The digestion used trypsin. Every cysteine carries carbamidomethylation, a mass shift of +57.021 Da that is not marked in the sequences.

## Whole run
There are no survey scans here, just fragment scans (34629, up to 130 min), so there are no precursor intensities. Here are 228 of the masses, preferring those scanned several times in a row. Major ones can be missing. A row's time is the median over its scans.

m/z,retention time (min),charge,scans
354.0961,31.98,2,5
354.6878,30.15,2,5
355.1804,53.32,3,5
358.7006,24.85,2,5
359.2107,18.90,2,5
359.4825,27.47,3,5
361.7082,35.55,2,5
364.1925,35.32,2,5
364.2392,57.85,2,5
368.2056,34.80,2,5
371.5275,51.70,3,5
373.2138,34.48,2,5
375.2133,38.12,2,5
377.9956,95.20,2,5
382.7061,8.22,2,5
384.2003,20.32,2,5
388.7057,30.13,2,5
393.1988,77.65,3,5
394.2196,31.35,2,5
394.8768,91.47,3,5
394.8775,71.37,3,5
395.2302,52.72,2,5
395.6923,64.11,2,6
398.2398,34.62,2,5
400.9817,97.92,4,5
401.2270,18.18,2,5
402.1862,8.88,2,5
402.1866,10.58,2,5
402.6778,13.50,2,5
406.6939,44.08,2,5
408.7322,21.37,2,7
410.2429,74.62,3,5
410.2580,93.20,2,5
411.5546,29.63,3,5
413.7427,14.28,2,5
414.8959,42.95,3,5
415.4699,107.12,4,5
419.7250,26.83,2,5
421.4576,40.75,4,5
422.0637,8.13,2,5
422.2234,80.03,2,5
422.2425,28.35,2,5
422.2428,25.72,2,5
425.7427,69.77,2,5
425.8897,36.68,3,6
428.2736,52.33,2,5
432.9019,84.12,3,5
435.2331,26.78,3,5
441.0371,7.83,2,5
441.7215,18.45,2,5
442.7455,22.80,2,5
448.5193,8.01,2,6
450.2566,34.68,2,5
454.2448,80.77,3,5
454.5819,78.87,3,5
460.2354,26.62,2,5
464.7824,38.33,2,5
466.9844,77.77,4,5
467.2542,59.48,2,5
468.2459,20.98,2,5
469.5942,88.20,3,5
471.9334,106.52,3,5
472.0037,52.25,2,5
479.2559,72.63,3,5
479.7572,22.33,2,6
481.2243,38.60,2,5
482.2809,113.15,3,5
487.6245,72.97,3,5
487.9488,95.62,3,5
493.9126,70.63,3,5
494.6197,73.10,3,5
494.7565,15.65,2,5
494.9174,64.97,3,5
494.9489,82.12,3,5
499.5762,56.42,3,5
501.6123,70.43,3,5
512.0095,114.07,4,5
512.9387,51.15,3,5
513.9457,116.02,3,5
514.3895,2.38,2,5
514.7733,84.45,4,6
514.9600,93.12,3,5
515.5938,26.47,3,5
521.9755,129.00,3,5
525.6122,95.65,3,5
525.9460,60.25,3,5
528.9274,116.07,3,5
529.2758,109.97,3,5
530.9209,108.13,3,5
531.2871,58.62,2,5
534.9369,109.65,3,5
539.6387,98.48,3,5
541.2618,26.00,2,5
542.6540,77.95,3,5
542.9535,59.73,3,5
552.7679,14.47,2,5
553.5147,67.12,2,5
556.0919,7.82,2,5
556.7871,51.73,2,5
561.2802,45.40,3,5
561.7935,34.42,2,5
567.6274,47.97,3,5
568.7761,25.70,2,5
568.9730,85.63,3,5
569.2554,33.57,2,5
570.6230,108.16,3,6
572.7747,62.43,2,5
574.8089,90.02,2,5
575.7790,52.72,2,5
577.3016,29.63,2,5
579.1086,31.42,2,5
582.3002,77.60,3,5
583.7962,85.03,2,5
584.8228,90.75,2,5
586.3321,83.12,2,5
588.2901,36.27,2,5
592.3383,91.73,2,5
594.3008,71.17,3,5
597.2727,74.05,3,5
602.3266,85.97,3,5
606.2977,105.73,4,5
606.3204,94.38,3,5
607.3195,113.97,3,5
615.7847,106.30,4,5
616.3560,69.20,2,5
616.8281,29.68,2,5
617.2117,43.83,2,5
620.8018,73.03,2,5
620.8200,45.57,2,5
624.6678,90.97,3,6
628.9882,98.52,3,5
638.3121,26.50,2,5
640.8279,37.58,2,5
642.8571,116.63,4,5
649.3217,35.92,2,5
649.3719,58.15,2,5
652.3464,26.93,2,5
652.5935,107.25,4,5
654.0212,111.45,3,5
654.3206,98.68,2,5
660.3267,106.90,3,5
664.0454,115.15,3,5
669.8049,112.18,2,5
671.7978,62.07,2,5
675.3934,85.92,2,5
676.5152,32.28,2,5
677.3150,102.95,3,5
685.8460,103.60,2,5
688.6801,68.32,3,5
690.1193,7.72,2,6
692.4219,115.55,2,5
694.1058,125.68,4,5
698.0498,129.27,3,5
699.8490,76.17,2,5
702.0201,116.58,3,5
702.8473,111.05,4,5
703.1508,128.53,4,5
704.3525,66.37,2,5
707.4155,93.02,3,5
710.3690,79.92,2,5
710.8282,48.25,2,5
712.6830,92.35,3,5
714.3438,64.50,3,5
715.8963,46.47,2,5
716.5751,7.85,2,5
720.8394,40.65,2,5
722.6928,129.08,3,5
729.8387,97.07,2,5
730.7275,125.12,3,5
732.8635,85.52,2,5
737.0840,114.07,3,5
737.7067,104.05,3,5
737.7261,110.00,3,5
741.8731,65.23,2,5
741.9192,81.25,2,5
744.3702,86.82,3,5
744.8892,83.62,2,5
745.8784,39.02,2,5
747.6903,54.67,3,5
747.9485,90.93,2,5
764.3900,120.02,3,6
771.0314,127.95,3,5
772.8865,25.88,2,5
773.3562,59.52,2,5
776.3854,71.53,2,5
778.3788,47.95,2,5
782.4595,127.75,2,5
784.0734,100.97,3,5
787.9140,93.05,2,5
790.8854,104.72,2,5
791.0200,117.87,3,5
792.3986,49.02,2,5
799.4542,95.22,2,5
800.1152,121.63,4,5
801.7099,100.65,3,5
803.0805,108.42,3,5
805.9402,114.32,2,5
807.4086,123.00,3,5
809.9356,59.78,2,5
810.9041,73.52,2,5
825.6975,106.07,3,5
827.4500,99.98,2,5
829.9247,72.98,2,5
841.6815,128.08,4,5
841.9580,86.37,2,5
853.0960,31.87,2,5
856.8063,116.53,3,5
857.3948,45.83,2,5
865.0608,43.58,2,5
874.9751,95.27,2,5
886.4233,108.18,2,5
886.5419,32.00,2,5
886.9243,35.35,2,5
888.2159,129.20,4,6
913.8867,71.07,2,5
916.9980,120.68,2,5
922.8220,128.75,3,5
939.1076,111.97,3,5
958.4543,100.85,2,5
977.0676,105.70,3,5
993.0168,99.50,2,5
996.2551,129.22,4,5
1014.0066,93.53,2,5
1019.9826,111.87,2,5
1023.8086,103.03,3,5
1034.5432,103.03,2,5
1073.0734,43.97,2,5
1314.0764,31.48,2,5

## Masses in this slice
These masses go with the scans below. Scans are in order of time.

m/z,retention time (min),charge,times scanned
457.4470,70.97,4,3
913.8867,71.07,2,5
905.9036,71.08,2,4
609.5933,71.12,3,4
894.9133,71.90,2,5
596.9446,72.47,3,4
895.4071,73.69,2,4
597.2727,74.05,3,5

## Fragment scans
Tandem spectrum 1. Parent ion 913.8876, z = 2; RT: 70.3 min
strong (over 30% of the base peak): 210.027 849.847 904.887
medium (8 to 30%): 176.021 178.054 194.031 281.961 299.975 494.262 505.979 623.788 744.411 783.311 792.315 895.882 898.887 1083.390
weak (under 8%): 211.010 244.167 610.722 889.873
Marked peaks:
ion	m/z
y2	244.17
y4	494.26
y6	744.41
b11++	610.72
b14++	792.32
b14-H2O++	783.31
prec-H2O++	904.89
Proposed peptide: GPAEQFGENDHIYSPK, carrying a calcium ion in place of two protons (+37.947 Da) at an undetermined site (uncertain, 40%)

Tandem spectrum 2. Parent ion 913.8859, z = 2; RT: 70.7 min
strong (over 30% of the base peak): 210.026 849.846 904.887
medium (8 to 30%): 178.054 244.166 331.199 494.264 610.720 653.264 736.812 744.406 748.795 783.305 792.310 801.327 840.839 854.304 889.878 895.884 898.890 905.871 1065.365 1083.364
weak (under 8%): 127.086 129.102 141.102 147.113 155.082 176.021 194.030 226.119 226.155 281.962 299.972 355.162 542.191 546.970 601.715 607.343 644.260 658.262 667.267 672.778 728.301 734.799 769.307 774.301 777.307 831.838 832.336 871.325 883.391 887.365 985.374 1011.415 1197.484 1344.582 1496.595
Marked peaks:
ion	m/z
y1	147.11
y2	244.17
y3	331.20
y4	494.26
y5	607.34
y6	744.41
y8	1011.42
y10	1197.48
y11++	672.78
y12++	736.81
y13++	801.33
b2	155.08
b3	226.12
b4	355.16
b10	1083.36
b11++	610.72
b12++	667.27
b13	1496.60
b13++	748.80
b14++	792.31
b15++	840.84
y1-H2O	129.10
y2-H2O	226.16
y12-NH3++	728.30
b10-H2O	1065.37
b11-H2O++	601.72
b12-H2O++	658.26
b14-H2O++	783.31
b15-H2O++	831.84
a2	127.09
prec-H2O++	904.89
b15-H2O++ isotope	832.34
Proposed peptide: GPAEQFGENDHIYSPK + a calcium ion in place of two protons (+37.947 Da) (site open) (probable, 90%)

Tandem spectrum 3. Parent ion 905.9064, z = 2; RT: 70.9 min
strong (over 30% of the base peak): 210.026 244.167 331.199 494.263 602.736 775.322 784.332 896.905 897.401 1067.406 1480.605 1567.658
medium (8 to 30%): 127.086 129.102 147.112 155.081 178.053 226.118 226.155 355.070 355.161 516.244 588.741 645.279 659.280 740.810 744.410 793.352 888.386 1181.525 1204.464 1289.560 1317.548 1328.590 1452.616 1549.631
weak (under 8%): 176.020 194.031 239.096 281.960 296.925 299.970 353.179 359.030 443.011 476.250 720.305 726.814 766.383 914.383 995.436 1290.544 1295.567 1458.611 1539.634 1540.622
Relative to scan 2, the neutral mass is about 15.96 Da lighter. Recurring here: scan 2's b2, b3, b4, y1, y2, y3, y4 and y6. Moved by the same mass, divided by the ion's charge: scan 2's b10 to 1067.41, b11++ to 602.74, b12++ to 659.28, b13 to 1480.61, b13++ to 740.81.
Marked peaks:
ion	m/z
y1	147.11
y2	244.17
y3	331.20
y4	494.26
y6	744.41
y10	1181.53
y11	1328.59
y13++	793.35
b2	155.08
b3	226.12
b4	355.16
b10	1067.41
b11	1204.46
b11++	602.74
b12	1317.55
b12++	659.28
b13	1480.61
b13++	740.81
b14	1567.66
b14++	784.33
y1-H2O	129.10
y2-H2O	226.16
y4-H2O	476.25
y12-NH3++	720.31
b14-H2O	1549.63
b14-H2O++	775.32
a2	127.09
a12	1289.56
a13	1452.62
prec-H2O++	896.91
prec-NH3++	897.40
Proposed peptide: GPAEQFGENDHIYSPK, carrying a sodium ion in place of a proton (+21.982 Da) at an undetermined site (probable, 85%)

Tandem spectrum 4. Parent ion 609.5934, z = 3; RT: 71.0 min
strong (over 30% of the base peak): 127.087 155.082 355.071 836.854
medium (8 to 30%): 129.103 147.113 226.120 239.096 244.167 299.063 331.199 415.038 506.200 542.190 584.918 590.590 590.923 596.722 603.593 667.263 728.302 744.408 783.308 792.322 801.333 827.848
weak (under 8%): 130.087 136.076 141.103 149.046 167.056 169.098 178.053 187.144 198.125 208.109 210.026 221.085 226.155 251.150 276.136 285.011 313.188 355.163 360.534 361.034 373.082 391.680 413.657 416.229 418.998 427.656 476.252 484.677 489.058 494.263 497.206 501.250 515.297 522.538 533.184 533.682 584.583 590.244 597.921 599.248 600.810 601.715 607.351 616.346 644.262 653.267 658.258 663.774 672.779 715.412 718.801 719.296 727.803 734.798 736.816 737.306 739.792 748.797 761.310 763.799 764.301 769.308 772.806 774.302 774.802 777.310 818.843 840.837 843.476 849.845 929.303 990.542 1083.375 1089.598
Same neutral mass as scan 2, in a different charge state and at about the same time. A modification may sit on another residue here, which would move the fragments between the two sites. Recurring here: that scan's y2, y3, y4, y5, y6, y11++, y12++ and y13++.
Marked peaks:
ion	m/z
y1	147.11
y2	244.17
y3	331.20
y4	494.26
y5	607.35
y6	744.41
y10++	599.25
y11++	672.78
y12++	736.82
y13++	801.33
y14++	836.85
y15+++	590.59
b2	155.08
b3	226.12
b4	355.16
b10	1083.38
b12++	667.26
b13++	748.80
b15++	840.84
y1-H2O	129.10
y1-NH3	130.09
y2-H2O	226.16
y3-H2O	313.19
y4-H2O	476.25
y10-H2O++	590.24
y11-H2O++	663.77
y12-H2O++	727.80
y12-NH3++	728.30
y14-H2O++	827.85
b3-H2O	208.11
b11-H2O++	601.72
b12-H2O++	658.26
b13-H2O++	739.79
b14-H2O++	783.31
a2	127.09
a3	198.13
prec-H2O+++	603.59
internal PA-CO	141.10
internal PA	169.10
internal HI	251.15
internal QF	276.14
internal HIYS	501.25
imm(Y)	136.08
y15+++ isotope	590.92
Proposed peptide: GPAEQFGENDHIYSPK + a calcium ion in place of two protons (+37.947 Da) (site open) (probable, 90%)

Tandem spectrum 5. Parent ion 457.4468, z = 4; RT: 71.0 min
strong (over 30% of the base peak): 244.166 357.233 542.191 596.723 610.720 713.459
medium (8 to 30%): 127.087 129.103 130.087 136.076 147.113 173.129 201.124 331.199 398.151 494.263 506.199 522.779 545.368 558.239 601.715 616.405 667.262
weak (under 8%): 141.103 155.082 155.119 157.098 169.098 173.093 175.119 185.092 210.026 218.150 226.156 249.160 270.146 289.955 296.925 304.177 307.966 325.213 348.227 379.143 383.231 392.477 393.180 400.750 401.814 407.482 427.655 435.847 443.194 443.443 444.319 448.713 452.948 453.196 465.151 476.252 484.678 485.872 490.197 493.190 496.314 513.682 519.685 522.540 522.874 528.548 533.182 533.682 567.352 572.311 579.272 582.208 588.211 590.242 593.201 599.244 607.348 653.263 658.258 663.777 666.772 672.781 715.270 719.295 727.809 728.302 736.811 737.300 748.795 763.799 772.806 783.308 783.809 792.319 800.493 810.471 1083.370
Same neutral mass as scan 4, at another charge and at about the same time. Recurring here: that scan's y1, y2, y3, y4, y5, y10++, y11++ and y12++.
Marked peaks:
ion	m/z
y1	147.11
y2	244.17
y3	331.20
y4	494.26
y5	607.35
y5++	304.18
y10++	599.24
y11++	672.78
y12++	736.81
y14+++	558.24
y15++++	443.19
b2	155.08
b10	1083.37
b11++	610.72
b12++	667.26
b13++	748.80
y1-H2O	129.10
y1-NH3	130.09
y2-H2O	226.16
y3-H2O++	157.10
y4-H2O	476.25
y10-H2O++	590.24
y11-H2O++	663.78
y12-H2O++	727.81
y12-NH3++	728.30
b11-H2O++	601.72
b12-H2O++	658.26
b14-H2O++	783.31
a2	127.09
prec-H2O++++	452.95
prec-NH3++++	453.20
imm(Y)	136.08
y15++++ isotope	443.44
b14-H2O++ isotope	783.81
Proposed peptide: GPAEQFGENDHIYSPK + a calcium ion in place of two protons (+37.947 Da) (site open) (probable, 90%)

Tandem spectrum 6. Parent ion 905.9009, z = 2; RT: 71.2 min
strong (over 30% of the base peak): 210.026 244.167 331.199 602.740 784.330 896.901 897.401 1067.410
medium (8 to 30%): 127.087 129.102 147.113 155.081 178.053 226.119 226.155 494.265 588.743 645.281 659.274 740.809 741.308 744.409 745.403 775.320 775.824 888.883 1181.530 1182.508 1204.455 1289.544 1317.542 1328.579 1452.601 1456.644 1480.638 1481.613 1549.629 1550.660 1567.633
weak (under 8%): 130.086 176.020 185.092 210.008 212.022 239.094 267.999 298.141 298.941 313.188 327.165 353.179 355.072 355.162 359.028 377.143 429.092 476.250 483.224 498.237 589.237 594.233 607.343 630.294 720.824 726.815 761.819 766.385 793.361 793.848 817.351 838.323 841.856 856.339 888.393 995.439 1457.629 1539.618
Same precursor as scan 3 and at about the same time. A modification may sit on another residue here, which would move the fragments between the two sites. The peaks in common include scan 3's y1, y2, y3, y4, y6, y10, y11 and y13++.
Marked peaks:
ion	m/z
y1	147.11
y2	244.17
y3	331.20
y4	494.27
y5	607.34
y6	744.41
y10	1181.53
y11	1328.58
y12	1456.64
y13++	793.36
b2	155.08
b3	226.12
b4	355.16
b5	483.22
b6	630.29
b8	838.32
b10	1067.41
b11	1204.46
b11++	602.74
b12	1317.54
b12++	659.27
b13	1480.64
b13++	740.81
b14	1567.63
b14++	784.33
y1-H2O	129.10
y1-NH3	130.09
y2-H2O	226.16
y3-H2O	313.19
y4-H2O	476.25
b11-NH3++	594.23
b14-H2O	1549.63
b14-H2O++	775.32
b14-NH3++	775.82
a2	127.09
a4	327.17
prec-H2O++	896.90
prec-NH3++	897.40
internal SP	185.09
internal PAE	298.14
b13++ isotope	741.31
Proposed peptide: GPAEQFGENDHIYSPK plus a sodium ion in place of a proton (+21.982 Da), site not determined (favoured, 65%); else PGAEQFGENDHIYSPK plus a sodium ion in place of a proton (+21.982 Da), site not determined (outside chance, 25%)

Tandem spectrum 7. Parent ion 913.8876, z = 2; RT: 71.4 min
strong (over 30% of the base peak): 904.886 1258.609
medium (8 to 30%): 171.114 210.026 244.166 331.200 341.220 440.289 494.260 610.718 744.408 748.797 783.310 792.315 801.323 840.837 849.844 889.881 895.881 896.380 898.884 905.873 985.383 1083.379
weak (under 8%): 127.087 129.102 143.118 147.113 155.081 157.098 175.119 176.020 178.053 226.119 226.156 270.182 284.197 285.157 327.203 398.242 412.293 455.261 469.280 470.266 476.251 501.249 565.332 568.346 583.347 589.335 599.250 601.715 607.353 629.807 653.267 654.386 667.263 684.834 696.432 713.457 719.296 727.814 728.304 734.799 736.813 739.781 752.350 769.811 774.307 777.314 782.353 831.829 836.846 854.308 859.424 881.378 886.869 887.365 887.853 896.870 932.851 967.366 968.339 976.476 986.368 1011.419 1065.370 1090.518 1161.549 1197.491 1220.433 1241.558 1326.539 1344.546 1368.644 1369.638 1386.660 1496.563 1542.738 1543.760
The same neutral mass as scan 4, at another charge and at about the same time. Recurring here: that scan's y3, y4, y5, y6, y10++, y12++, y13++ and y14++.
Marked peaks:
ion	m/z
y1	147.11
y2	244.17
y3	331.20
y4	494.26
y5	607.35
y6	744.41
y7	859.42
y10	1197.49
y10++	599.25
y11	1344.55
y12++	736.81
y13++	801.32
y14++	836.85
b2	155.08
b3	226.12
b8	854.31
b9	968.34
b10	1083.38
b11	1220.43
b11++	610.72
b12++	667.26
b13	1496.56
b13++	748.80
b14++	792.32
b15++	840.84
y1-H2O	129.10
y2-H2O	226.16
y4-H2O	476.25
y5-H2O	589.34
y11-H2O	1326.54
y12-H2O++	727.81
y12-NH3++	728.30
b10-H2O	1065.37
b11-H2O++	601.72
b13-H2O++	739.78
b14-H2O++	783.31
b15-H2O++	831.83
a2	127.09
prec-H2O++	904.89
internal HIYS	501.25
Proposed peptide: GPAEQFGENDHIYSPK and a calcium ion in place of two protons (+37.947 Da), position not fixed by the fragments (probable, 90%)

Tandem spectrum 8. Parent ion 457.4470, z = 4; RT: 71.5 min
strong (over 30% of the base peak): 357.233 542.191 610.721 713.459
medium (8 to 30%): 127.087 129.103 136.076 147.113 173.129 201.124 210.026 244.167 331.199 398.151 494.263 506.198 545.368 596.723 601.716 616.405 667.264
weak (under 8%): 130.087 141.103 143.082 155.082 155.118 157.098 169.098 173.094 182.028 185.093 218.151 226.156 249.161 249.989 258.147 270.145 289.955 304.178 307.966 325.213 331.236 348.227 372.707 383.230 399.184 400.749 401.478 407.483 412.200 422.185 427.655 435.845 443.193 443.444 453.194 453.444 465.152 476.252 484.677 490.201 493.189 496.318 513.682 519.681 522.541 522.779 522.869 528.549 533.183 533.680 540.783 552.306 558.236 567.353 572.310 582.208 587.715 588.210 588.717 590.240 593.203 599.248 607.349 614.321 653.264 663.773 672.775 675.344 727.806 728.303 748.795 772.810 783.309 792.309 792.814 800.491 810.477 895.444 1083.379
The same neutral mass as scan 4, in a different charge state. The peaks in common include scan 4's b12++, b13++, y1, y2, y3, y4, y5 and y10++.
Marked peaks:
ion	m/z
y1	147.11
y2	244.17
y3	331.20
y4	494.26
y5	607.35
y5++	304.18
y6++	372.71
y10++	599.25
y14+++	558.24
y15++++	443.19
b2	155.08
b10	1083.38
b11++	610.72
b12++	667.26
b13++	748.80
b14++	792.31
y1-H2O	129.10
y1-NH3	130.09
y2-H2O	226.16
y3-H2O++	157.10
y4-H2O	476.25
y10-H2O++	590.24
y11-H2O++	663.77
y12-H2O++	727.81
y12-NH3++	728.30
y13-NH3++	792.81
b11-H2O++	601.72
b14-H2O++	783.31
a2	127.09
prec-NH3++++	453.19
imm(Y)	136.08
y15++++ isotope	443.44
prec-NH3++++ isotope	453.44
Proposed peptide: GPAEQFGENDHIYSPK, carrying a calcium ion in place of two protons (+37.947 Da) at an undetermined site (probable, 90%)

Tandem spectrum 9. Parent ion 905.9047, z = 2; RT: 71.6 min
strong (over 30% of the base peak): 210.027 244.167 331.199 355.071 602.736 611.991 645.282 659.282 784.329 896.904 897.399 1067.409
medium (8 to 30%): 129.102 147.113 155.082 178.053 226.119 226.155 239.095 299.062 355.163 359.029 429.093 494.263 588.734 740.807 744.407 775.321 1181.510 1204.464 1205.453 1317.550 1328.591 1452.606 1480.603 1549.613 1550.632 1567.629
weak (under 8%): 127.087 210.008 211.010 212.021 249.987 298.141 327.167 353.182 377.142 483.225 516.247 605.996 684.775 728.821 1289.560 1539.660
Same precursor as scan 3. A modification may sit on another residue here, which would move the fragments between the two sites. Shared peaks include scan 3's b14++, y1, y2, y3, y4, y6, y10 and y11.
Marked peaks:
ion	m/z
y1	147.11
y2	244.17
y3	331.20
y4	494.26
y6	744.41
y10	1181.51
y11	1328.59
y12++	728.82
b2	155.08
b3	226.12
b4	355.16
b5	483.23
b10	1067.41
b11	1204.46
b11++	602.74
b12	1317.55
b12++	659.28
b13	1480.60
b13++	740.81
b14	1567.63
b14++	784.33
y1-H2O	129.10
y2-H2O	226.16
b14-NH3	1550.63
b14-H2O++	775.32
a2	127.09
a4	327.17
a12	1289.56
a14	1539.66
prec-H2O++	896.90
prec-NH3++	897.40
internal PAE	298.14
Proposed peptide: GPAEQFGENDHIYSPK + a sodium ion in place of a proton (+21.982 Da) (site open) (probable, 85%); else PGAEQFGENDHIYSPK and a sodium ion in place of a proton (+21.982 Da), position not fixed by the fragments (outside chance, 5%)

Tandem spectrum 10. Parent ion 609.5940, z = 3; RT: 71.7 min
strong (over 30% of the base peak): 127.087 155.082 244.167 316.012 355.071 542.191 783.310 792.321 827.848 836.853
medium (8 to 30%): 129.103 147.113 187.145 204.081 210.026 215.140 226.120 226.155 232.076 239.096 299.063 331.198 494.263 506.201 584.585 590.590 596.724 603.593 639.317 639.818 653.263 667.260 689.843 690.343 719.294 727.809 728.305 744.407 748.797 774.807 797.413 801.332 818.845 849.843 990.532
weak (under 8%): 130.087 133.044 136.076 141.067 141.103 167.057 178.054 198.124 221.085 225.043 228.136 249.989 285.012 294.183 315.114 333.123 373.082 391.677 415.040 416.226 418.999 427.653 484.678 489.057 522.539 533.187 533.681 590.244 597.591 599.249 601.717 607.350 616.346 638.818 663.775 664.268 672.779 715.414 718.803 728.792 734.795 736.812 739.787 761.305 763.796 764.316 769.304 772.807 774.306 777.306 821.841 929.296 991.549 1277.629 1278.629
The same neutral mass as scan 7, at another charge and at about the same time. Shared peaks include scan 7's y3, y4, y5, y6, y10++, y12++, y13++ and y14++.
Marked peaks:
ion	m/z
y1	147.11
y2	244.17
y3	331.20
y4	494.26
y5	607.35
y6	744.41
y10++	599.25
y11++	672.78
y12++	736.81
y13++	801.33
y14++	836.85
y15+++	590.59
b2	155.08
b3	226.12
b12++	667.26
b13++	748.80
y1-H2O	129.10
y1-NH3	130.09
y2-H2O	226.16
y10-H2O++	590.24
y11-H2O++	663.78
y11-NH3++	664.27
y12-H2O++	727.81
y12-NH3++	728.31
y14-H2O++	827.85
b11-H2O++	601.72
b13-H2O++	739.79
b14-H2O++	783.31
a2	127.09
a3	198.12
prec-H2O+++	603.59
imm(Y)	136.08
Proposed peptide: GPAEQFGENDHIYSPK + a calcium ion in place of two protons (+37.947 Da) (site open) (probable, 90%)

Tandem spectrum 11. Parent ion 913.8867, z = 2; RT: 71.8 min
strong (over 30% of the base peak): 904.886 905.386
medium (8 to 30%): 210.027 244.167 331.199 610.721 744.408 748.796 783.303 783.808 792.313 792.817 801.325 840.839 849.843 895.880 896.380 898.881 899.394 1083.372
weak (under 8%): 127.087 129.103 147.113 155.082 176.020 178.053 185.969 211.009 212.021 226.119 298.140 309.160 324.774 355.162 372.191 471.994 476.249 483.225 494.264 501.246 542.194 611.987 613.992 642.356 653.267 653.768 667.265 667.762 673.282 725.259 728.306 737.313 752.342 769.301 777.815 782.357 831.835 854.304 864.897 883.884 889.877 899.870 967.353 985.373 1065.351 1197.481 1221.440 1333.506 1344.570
Same neutral mass as scan 8, at another charge and at about the same time. The peaks in common include scan 8's b11++, b12++, b13++, b14++, y1, y2, y3 and y4.
Marked peaks:
ion	m/z
y1	147.11
y2	244.17
y3	331.20
y4	494.26
y6	744.41
y10	1197.48
y11	1344.57
b2	155.08
b3	226.12
b4	355.16
b5	483.23
b8	854.30
b10	1083.37
b11++	610.72
b12	1333.51
b12++	667.27
b13++	748.80
b14++	792.31
b15++	840.84
y1-H2O	129.10
y4-H2O	476.25
y12-NH3++	728.31
y13-NH3++	792.82
b14-H2O++	783.30
b15-H2O++	831.84
a2	127.09
prec-H2O++	904.89
prec-NH3++	905.39
internal PAE	298.14
internal HIYS	501.25
b14-H2O++ isotope	783.81
Proposed peptide: GPAEQFGENDHIYSPK plus a calcium ion in place of two protons (+37.947 Da), site not determined (probable, 85%)

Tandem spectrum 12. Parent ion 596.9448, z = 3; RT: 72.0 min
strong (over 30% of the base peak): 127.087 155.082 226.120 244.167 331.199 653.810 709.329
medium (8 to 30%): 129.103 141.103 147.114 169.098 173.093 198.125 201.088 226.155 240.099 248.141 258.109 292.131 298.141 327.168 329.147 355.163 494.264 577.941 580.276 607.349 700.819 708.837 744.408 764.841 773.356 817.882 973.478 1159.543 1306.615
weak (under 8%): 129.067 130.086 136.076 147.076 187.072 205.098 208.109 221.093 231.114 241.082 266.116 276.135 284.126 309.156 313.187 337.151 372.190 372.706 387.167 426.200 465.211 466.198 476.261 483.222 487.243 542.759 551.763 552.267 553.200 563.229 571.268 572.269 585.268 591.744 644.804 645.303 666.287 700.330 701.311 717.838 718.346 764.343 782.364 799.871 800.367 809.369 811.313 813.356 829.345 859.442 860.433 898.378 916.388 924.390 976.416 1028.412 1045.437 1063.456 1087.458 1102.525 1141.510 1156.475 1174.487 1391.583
Relative to scan 9, the neutral mass is about 21.98 Da lighter. Recurring here: that scan's b3, b4, b5, y1, y2, y3, y4 and y6. Moved by the same mass, divided by the ion's charge: scan 9's b10 to 1045.44, b11++ to 591.74, y10 to 1159.54, y11 to 1306.62, y12++ to 717.84.
Marked peaks:
ion	m/z
y1	147.11
y2	244.17
y3	331.20
y4	494.26
y5	607.35
y6	744.41
y6++	372.71
y7	859.44
y8	973.48
y8++	487.24
y9	1102.53
y9++	551.76
y10	1159.54
y10++	580.28
y11	1306.62
y11++	653.81
y12++	717.84
y13++	782.36
y14++	817.88
y15+++	577.94
b2	155.08
b3	226.12
b4	355.16
b5	483.22
b10	1045.44
b11++	591.74
y1-H2O	129.10
y1-NH3	130.09
y2-H2O	226.16
y3-H2O	313.19
y9-H2O++	542.76
y10-H2O++	571.27
y11-H2O++	644.80
y11-NH3++	645.30
y12-H2O++	708.84
y12-NH3++	709.33
y13-H2O++	773.36
y14-NH3++	809.37
b3-H2O	208.11
b4-H2O	337.15
b5-H2O	465.21
b5-NH3	466.20
b15-NH3++	813.36
a2	127.09
a3	198.13
a4	327.17
internal PA-CO	141.10
internal PA	169.10
internal AE-CO	173.09
internal GE	187.07
internal AE	201.09
internal FG	205.10
internal EQ-H2O	240.10
internal QF-CO	248.14
internal EQ	258.11
internal QF	276.14
internal PAE	298.14
internal AEQ	329.15
internal PAEQ	426.20
imm(Y)	136.08
y9++ isotope	552.27
y12++ isotope	718.35
Proposed peptide: GPAEQFGENDHIYSPK (secure, 99%)

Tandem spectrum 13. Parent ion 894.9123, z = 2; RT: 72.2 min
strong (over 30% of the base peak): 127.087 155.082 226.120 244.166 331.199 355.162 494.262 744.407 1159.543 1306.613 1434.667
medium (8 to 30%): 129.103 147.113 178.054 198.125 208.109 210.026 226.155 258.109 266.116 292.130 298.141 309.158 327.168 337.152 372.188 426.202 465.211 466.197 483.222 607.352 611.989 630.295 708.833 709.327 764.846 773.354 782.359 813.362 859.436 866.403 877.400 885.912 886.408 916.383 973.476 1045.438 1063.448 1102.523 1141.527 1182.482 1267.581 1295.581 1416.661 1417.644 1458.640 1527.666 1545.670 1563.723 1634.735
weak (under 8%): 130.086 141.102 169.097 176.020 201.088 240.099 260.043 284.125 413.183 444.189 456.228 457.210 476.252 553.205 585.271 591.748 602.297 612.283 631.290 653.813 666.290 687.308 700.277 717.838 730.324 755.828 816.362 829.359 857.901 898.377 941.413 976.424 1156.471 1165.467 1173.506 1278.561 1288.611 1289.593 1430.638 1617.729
The same neutral mass as scan 12, in a different charge state and at about the same time. The peaks in common include scan 12's y7, y8, y9, y10, y11, y11++, y12++ and y13++.
Marked peaks:
ion	m/z
y1	147.11
y2	244.17
y3	331.20
y4	494.26
y5	607.35
y6	744.41
y7	859.44
y8	973.48
y9	1102.52
y10	1159.54
y11	1306.61
y11++	653.81
y12	1434.67
y12++	717.84
y13	1563.72
y13++	782.36
y14	1634.74
y15++	866.40
b2	155.08
b3	226.12
b4	355.16
b5	483.22
b6	630.30
b7	687.31
b8	816.36
b10	1045.44
b11	1182.48
b11++	591.75
b12	1295.58
b13	1458.64
b14	1545.67
y1-H2O	129.10
y1-NH3	130.09
y2-H2O	226.16
y4-H2O	476.25
y10-H2O	1141.53
y11-H2O	1288.61
y11-NH3	1289.59
y12-H2O	1416.66
y12-NH3	1417.64
y12-H2O++	708.83
y12-NH3++	709.33
y13-H2O++	773.35
y14-NH3	1617.73
y15-NH3++	857.90
b3-H2O	208.11
b4-H2O	337.15
b5-H2O	465.21
b5-NH3	466.20
b6-H2O	612.28
b11-NH3	1165.47
b12-NH3	1278.56
b14-H2O	1527.67
b15-NH3++	813.36
a2	127.09
a3	198.13
a4	327.17
a6	602.30
a12	1267.58
a13	1430.64
prec-H2O++	885.91
prec-NH3++	886.41
internal PA-CO	141.10
internal PA	169.10
internal AE	201.09
internal EQ-H2O	240.10
internal EQ	258.11
internal PAE	298.14
internal PAEQ	426.20
Proposed peptide: GPAEQFGENDHIYSPK (secure, 99%)

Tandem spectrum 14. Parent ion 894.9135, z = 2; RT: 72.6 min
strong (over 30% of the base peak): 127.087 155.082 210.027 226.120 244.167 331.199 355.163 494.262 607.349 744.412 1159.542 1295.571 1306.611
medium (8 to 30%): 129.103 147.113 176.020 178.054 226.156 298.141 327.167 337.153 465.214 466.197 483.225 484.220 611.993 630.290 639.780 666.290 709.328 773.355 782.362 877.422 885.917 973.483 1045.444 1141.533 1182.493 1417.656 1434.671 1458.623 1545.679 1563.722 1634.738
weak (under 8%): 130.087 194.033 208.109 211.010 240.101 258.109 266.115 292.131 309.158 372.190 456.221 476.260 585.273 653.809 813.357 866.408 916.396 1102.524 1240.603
Same neutral mass as scan 12, at another charge. The peaks in common include that scan's y5, y6, y8, y9, y10, y11, y11++ and y13++.
Marked peaks:
ion	m/z
y1	147.11
y2	244.17
y3	331.20
y4	494.26
y5	607.35
y6	744.41
y8	973.48
y9	1102.52
y10	1159.54
y11	1306.61
y11++	653.81
y12	1434.67
y13	1563.72
y13++	782.36
y14	1634.74
y15++	866.41
b2	155.08
b3	226.12
b4	355.16
b5	483.23
b6	630.29
b11	1182.49
b12	1295.57
b13	1458.62
b14	1545.68
y1-H2O	129.10
y1-NH3	130.09
y2-H2O	226.16
y4-H2O	476.26
y10-H2O	1141.53
y12-NH3	1417.66
y12-NH3++	709.33
y13-H2O++	773.36
b3-H2O	208.11
b4-H2O	337.15
b5-H2O	465.21
b5-NH3	466.20
b12-NH3++	639.78
b15-NH3++	813.36
a2	127.09
a4	327.17
prec-H2O++	885.92
internal EQ-H2O	240.10
internal EQ	258.11
internal PAE	298.14
Proposed peptide: GPAEQFGENDHIYSPK (secure, 99%)

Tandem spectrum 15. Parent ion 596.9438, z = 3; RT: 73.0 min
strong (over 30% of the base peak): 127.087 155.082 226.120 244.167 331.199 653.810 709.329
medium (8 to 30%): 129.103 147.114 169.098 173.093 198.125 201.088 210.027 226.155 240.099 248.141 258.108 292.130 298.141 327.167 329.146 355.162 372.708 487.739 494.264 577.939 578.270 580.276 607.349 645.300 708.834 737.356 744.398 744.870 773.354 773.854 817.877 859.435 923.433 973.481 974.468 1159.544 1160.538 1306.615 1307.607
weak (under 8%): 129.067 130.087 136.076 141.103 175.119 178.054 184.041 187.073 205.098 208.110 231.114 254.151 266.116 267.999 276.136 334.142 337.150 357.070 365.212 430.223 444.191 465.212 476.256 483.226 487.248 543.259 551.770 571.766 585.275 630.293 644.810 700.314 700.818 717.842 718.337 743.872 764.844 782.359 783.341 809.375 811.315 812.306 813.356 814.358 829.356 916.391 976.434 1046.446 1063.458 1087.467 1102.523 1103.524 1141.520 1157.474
Same neutral mass as scan 13, in a different charge state. Shared peaks include scan 13's y7, y8, y9, y10, y11, y11++, y12++ and y13++.
Marked peaks:
ion	m/z
y1	147.11
y2	244.17
y3	331.20
y4	494.26
y5	607.35
y6++	372.71
y7	859.44
y7++	430.22
y8	973.48
y8++	487.25
y9	1102.52
y9++	551.77
y10	1159.54
y10++	580.28
y11	1306.62
y11++	653.81
y12++	717.84
y13++	782.36
y14++	817.88
y15+++	577.94
b2	155.08
b3	226.12
b4	355.16
b5	483.23
b6	630.29
y1-H2O	129.10
y1-NH3	130.09
y2-H2O	226.16
y4-H2O	476.26
y10-NH3++	571.77
y11-H2O++	644.81
y11-NH3++	645.30
y12-H2O++	708.83
y12-NH3++	709.33
y13-H2O++	773.35
y13-NH3++	773.85
y14-NH3++	809.38
b3-H2O	208.11
b4-H2O	337.15
b5-H2O	465.21
b15-NH3++	813.36
a2	127.09
a3	198.13
a4	327.17
internal PA-CO	141.10
internal PA	169.10
internal AE-CO	173.09
internal GE	187.07
internal AE	201.09
internal FG	205.10
internal EQ-H2O	240.10
internal QF-CO	248.14
internal EQ	258.11
internal QF	276.14
internal PAE	298.14
internal AEQ	329.15
internal FGE	334.14
imm(Y)	136.08
y15+++ isotope	578.27
y9 isotope	1103.52
y10 isotope	1160.54
y11 isotope	1307.61
Proposed peptide: GPAEQFGENDHIYSPK (secure, 99%)

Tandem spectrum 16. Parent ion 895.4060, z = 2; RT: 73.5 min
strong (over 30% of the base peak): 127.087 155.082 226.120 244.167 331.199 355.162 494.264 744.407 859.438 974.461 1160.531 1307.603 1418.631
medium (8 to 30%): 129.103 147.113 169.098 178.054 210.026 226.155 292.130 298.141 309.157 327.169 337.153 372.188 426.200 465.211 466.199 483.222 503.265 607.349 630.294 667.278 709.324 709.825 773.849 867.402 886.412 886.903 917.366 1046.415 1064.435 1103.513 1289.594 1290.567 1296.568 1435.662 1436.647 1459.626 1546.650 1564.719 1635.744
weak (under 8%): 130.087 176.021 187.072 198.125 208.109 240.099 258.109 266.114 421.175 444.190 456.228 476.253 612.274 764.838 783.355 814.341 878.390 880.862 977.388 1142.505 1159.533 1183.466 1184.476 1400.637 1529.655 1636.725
Relative to scan 12, the neutral mass is about 0.98 Da heavier. Recurring here: scan 12's b5, y1, y2, y3, y4, y5, y6 and y7. Moved by the same mass: that scan's b10 to 1046.42, y8 to 974.46, y9 to 1103.51, y10 to 1160.53, y11 to 1307.60.
Marked peaks:
ion	m/z
y1	147.11
y2	244.17
y3	331.20
y4	494.26
y5	607.35
y6	744.41
y7	859.44
y8	974.46
y9	1103.51
y10	1160.53
y11	1307.60
y12	1435.66
y13	1564.72
y14	1635.74
b2	155.08
b3	226.12
b4	355.16
b5	483.22
b6	630.29
b10	1046.42
b11	1183.47
b12	1296.57
b13	1459.63
b14	1546.65
y1-H2O	129.10
y1-NH3	130.09
y2-H2O	226.16
y4-H2O	476.25
y10-H2O	1142.51
y11-H2O	1289.59
y11-NH3	1290.57
y12-NH3	1418.63
y12-H2O++	709.32
y12-NH3++	709.83
y13-H2O++	773.85
b3-H2O	208.11
b4-H2O	337.15
b5-H2O	465.21
b5-NH3	466.20
b6-H2O	612.27
b14-H2O++	764.84
a2	127.09
a3	198.13
a4	327.17
prec-H2O++	886.41
prec-NH3++	886.90
internal PA	169.10
internal GE	187.07
internal EQ-H2O	240.10
internal EQ	258.11
internal PAE	298.14
internal PAEQ	426.20
b11 isotope	1184.48
Proposed peptide: GPAEQFGEN[Deamidated]DHIYSPK (secure, 99%)

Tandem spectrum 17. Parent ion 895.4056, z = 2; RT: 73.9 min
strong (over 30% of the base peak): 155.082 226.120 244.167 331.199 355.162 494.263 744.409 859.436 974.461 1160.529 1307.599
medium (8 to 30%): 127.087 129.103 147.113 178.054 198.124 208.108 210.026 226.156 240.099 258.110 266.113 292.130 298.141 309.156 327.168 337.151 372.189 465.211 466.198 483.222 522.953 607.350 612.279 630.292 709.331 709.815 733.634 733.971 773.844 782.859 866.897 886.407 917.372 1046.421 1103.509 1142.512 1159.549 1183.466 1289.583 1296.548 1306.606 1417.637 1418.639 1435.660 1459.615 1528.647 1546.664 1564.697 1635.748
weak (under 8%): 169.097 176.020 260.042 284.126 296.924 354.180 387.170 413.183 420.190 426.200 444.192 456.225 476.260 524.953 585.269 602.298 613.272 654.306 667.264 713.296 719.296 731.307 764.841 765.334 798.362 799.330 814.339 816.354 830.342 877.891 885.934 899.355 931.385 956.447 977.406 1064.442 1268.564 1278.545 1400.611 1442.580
Same precursor as scan 16 and at about the same time. Recurring here: scan 16's y7, y8, y9, y10, y11, y12, y13 and y14.
Marked peaks:
ion	m/z
y1	147.11
y2	244.17
y3	331.20
y4	494.26
y5	607.35
y6	744.41
y7	859.44
y8	974.46
y9	1103.51
y10	1160.53
y11	1307.60
y11++	654.31
y12	1435.66
y13	1564.70
y13++	782.86
y14	1635.75
y15++	866.90
b2	155.08
b3	226.12
b4	355.16
b5	483.22
b6	630.29
b8	816.35
b9	931.39
b10	1046.42
b11	1183.47
b12	1296.55
b13	1459.62
b14	1546.66
y1-H2O	129.10
y2-H2O	226.16
y4-H2O	476.26
y8-H2O	956.45
y10-H2O	1142.51
y11-H2O	1289.58
y12-H2O	1417.64
y12-NH3	1418.64
y12-H2O++	709.33
y12-NH3++	709.82
y13-H2O++	773.84
b3-H2O	208.11
b4-H2O	337.15
b5-H2O	465.21
b5-NH3	466.20
b6-H2O	612.28
b6-NH3	613.27
b8-NH3	799.33
b12-H2O	1278.55
b13-NH3	1442.58
b14-H2O	1528.65
a2	127.09
a3	198.12
a4	327.17
a6	602.30
a12	1268.56
prec-H2O++	886.41
internal PA	169.10
internal EQ-H2O	240.10
internal EQ	258.11
internal PAE	298.14
internal PAEQ	426.20
Proposed peptide: GPAEQFGEN[Deamidated]DHIYSPK (secure, 99%)

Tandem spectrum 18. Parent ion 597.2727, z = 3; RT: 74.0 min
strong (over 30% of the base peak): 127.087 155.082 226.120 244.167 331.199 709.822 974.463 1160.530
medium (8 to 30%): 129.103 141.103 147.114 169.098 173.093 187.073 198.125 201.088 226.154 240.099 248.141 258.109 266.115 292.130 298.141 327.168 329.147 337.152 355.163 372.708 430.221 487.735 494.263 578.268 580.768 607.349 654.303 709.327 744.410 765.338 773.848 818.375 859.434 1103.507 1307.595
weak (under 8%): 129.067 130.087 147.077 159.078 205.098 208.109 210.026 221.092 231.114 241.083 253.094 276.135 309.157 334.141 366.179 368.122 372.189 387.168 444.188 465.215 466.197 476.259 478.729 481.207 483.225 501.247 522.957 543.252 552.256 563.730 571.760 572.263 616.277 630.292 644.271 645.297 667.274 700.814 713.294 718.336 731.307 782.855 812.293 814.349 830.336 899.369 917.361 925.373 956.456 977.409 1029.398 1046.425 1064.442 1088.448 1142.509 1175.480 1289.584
The same neutral mass as scan 17, in a different charge state and at about the same time. Recurring here: scan 17's y6, y7, y8, y9, y10, y11, y11++ and y13++.
Marked peaks:
ion	m/z
y1	147.11
y2	244.17
y3	331.20
y4	494.26
y5	607.35
y6	744.41
y6++	372.71
y7	859.43
y7++	430.22
y8	974.46
y8++	487.74
y9	1103.51
y9++	552.26
y10	1160.53
y10++	580.77
y11	1307.60
y11++	654.30
y12++	718.34
y13++	782.86
y14++	818.38
y15+++	578.27
b2	155.08
b3	226.12
b4	355.16
b5	483.23
b6	630.29
y1-H2O	129.10
y1-NH3	130.09
y2-H2O	226.15
y8-H2O	956.46
y8-H2O++	478.73
y9-H2O++	543.25
y10-H2O	1142.51
y10-H2O++	571.76
y11-H2O	1289.58
y11-H2O++	645.30
y12-H2O++	709.33
y12-NH3++	709.82
y13-H2O++	773.85
b3-H2O	208.11
b4-H2O	337.15
b5-H2O	465.22
b5-NH3	466.20
a2	127.09
a3	198.13
a4	327.17
internal PA-CO	141.10
internal GE-CO	159.08
internal PA	169.10
internal AE-CO	173.09
internal GE	187.07
internal AE	201.09
internal FG	205.10
internal EQ-H2O	240.10
internal QF-CO	248.14
internal DH	253.09
internal EQ	258.11
internal QF	276.14
internal PAE	298.14
internal AEQ	329.15
internal FGE	334.14
internal DHI	366.18
internal N[Deamidated]DH	368.12
internal N[Deamidated]DHI	481.21
internal HIYS	501.25
y10-H2O++ isotope	572.26
Proposed peptide: GPAEQFGEN[Deamidated]DHIYSPK (secure, 99%)

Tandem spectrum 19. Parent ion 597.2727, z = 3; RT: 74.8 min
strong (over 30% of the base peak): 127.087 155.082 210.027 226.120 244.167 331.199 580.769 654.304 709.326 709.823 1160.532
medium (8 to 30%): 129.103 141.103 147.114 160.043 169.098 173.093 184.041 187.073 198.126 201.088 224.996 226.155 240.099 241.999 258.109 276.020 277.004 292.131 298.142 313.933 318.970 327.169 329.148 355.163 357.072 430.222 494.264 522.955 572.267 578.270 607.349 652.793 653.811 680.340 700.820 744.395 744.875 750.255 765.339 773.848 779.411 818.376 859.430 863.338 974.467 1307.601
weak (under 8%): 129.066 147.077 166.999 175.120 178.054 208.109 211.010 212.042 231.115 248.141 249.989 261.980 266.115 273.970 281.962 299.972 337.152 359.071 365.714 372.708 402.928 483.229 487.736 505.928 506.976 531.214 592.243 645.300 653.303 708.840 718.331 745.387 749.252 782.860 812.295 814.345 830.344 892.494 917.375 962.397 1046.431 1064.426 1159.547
Same precursor as scan 18. The peaks in common include that scan's y10, y10++, y11, y11++, y12++, y13++, y14++ and y15+++.
Marked peaks:
ion	m/z
y1	147.11
y2	244.17
y3	331.20
y4	494.26
y5	607.35
y6++	372.71
y7	859.43
y7++	430.22
y8	974.47
y8++	487.74
y10	1160.53
y10++	580.77
y11	1307.60
y11++	654.30
y12++	718.33
y13++	782.86
y14++	818.38
y15+++	578.27
b2	155.08
b3	226.12
b4	355.16
b5	483.23
b11++	592.24
y1-H2O	129.10
y2-H2O	226.16
y11-H2O++	645.30
y12-H2O++	709.33
y12-NH3++	709.82
y13-H2O++	773.85
b3-H2O	208.11
b4-H2O	337.15
a2	127.09
a3	198.13
a4	327.17
internal PA-CO	141.10
internal PA	169.10
internal AE-CO	173.09
internal GE	187.07
internal AE	201.09
internal EQ-H2O	240.10
internal EQ	258.11
internal PAE	298.14
internal AEQ	329.15
Proposed peptide: GPAEQFGEN[Deamidated]DHIYSPK (secure, 99%)

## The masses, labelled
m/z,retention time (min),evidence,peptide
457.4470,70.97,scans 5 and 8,GPAEQFGENDHIYSPK with a calcium ion in place of two protons (+37.947 Da); the site is not settled
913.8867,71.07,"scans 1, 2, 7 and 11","GPAEQFGENDHIYSPK, carrying a calcium ion in place of two protons (+37.947 Da) at an undetermined site"
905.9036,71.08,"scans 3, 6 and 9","GPAEQFGENDHIYSPK plus a sodium ion in place of a proton (+21.982 Da), site not determined"
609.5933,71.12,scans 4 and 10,"GPAEQFGENDHIYSPK and a calcium ion in place of two protons (+37.947 Da), position not fixed by the fragments"
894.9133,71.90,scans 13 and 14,GPAEQFGENDHIYSPK
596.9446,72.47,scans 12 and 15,GPAEQFGENDHIYSPK
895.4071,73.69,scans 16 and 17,GPAEQFGEN[Deamidated]DHIYSPK
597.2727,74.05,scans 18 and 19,GPAEQFGEN[Deamidated]DHIYSPK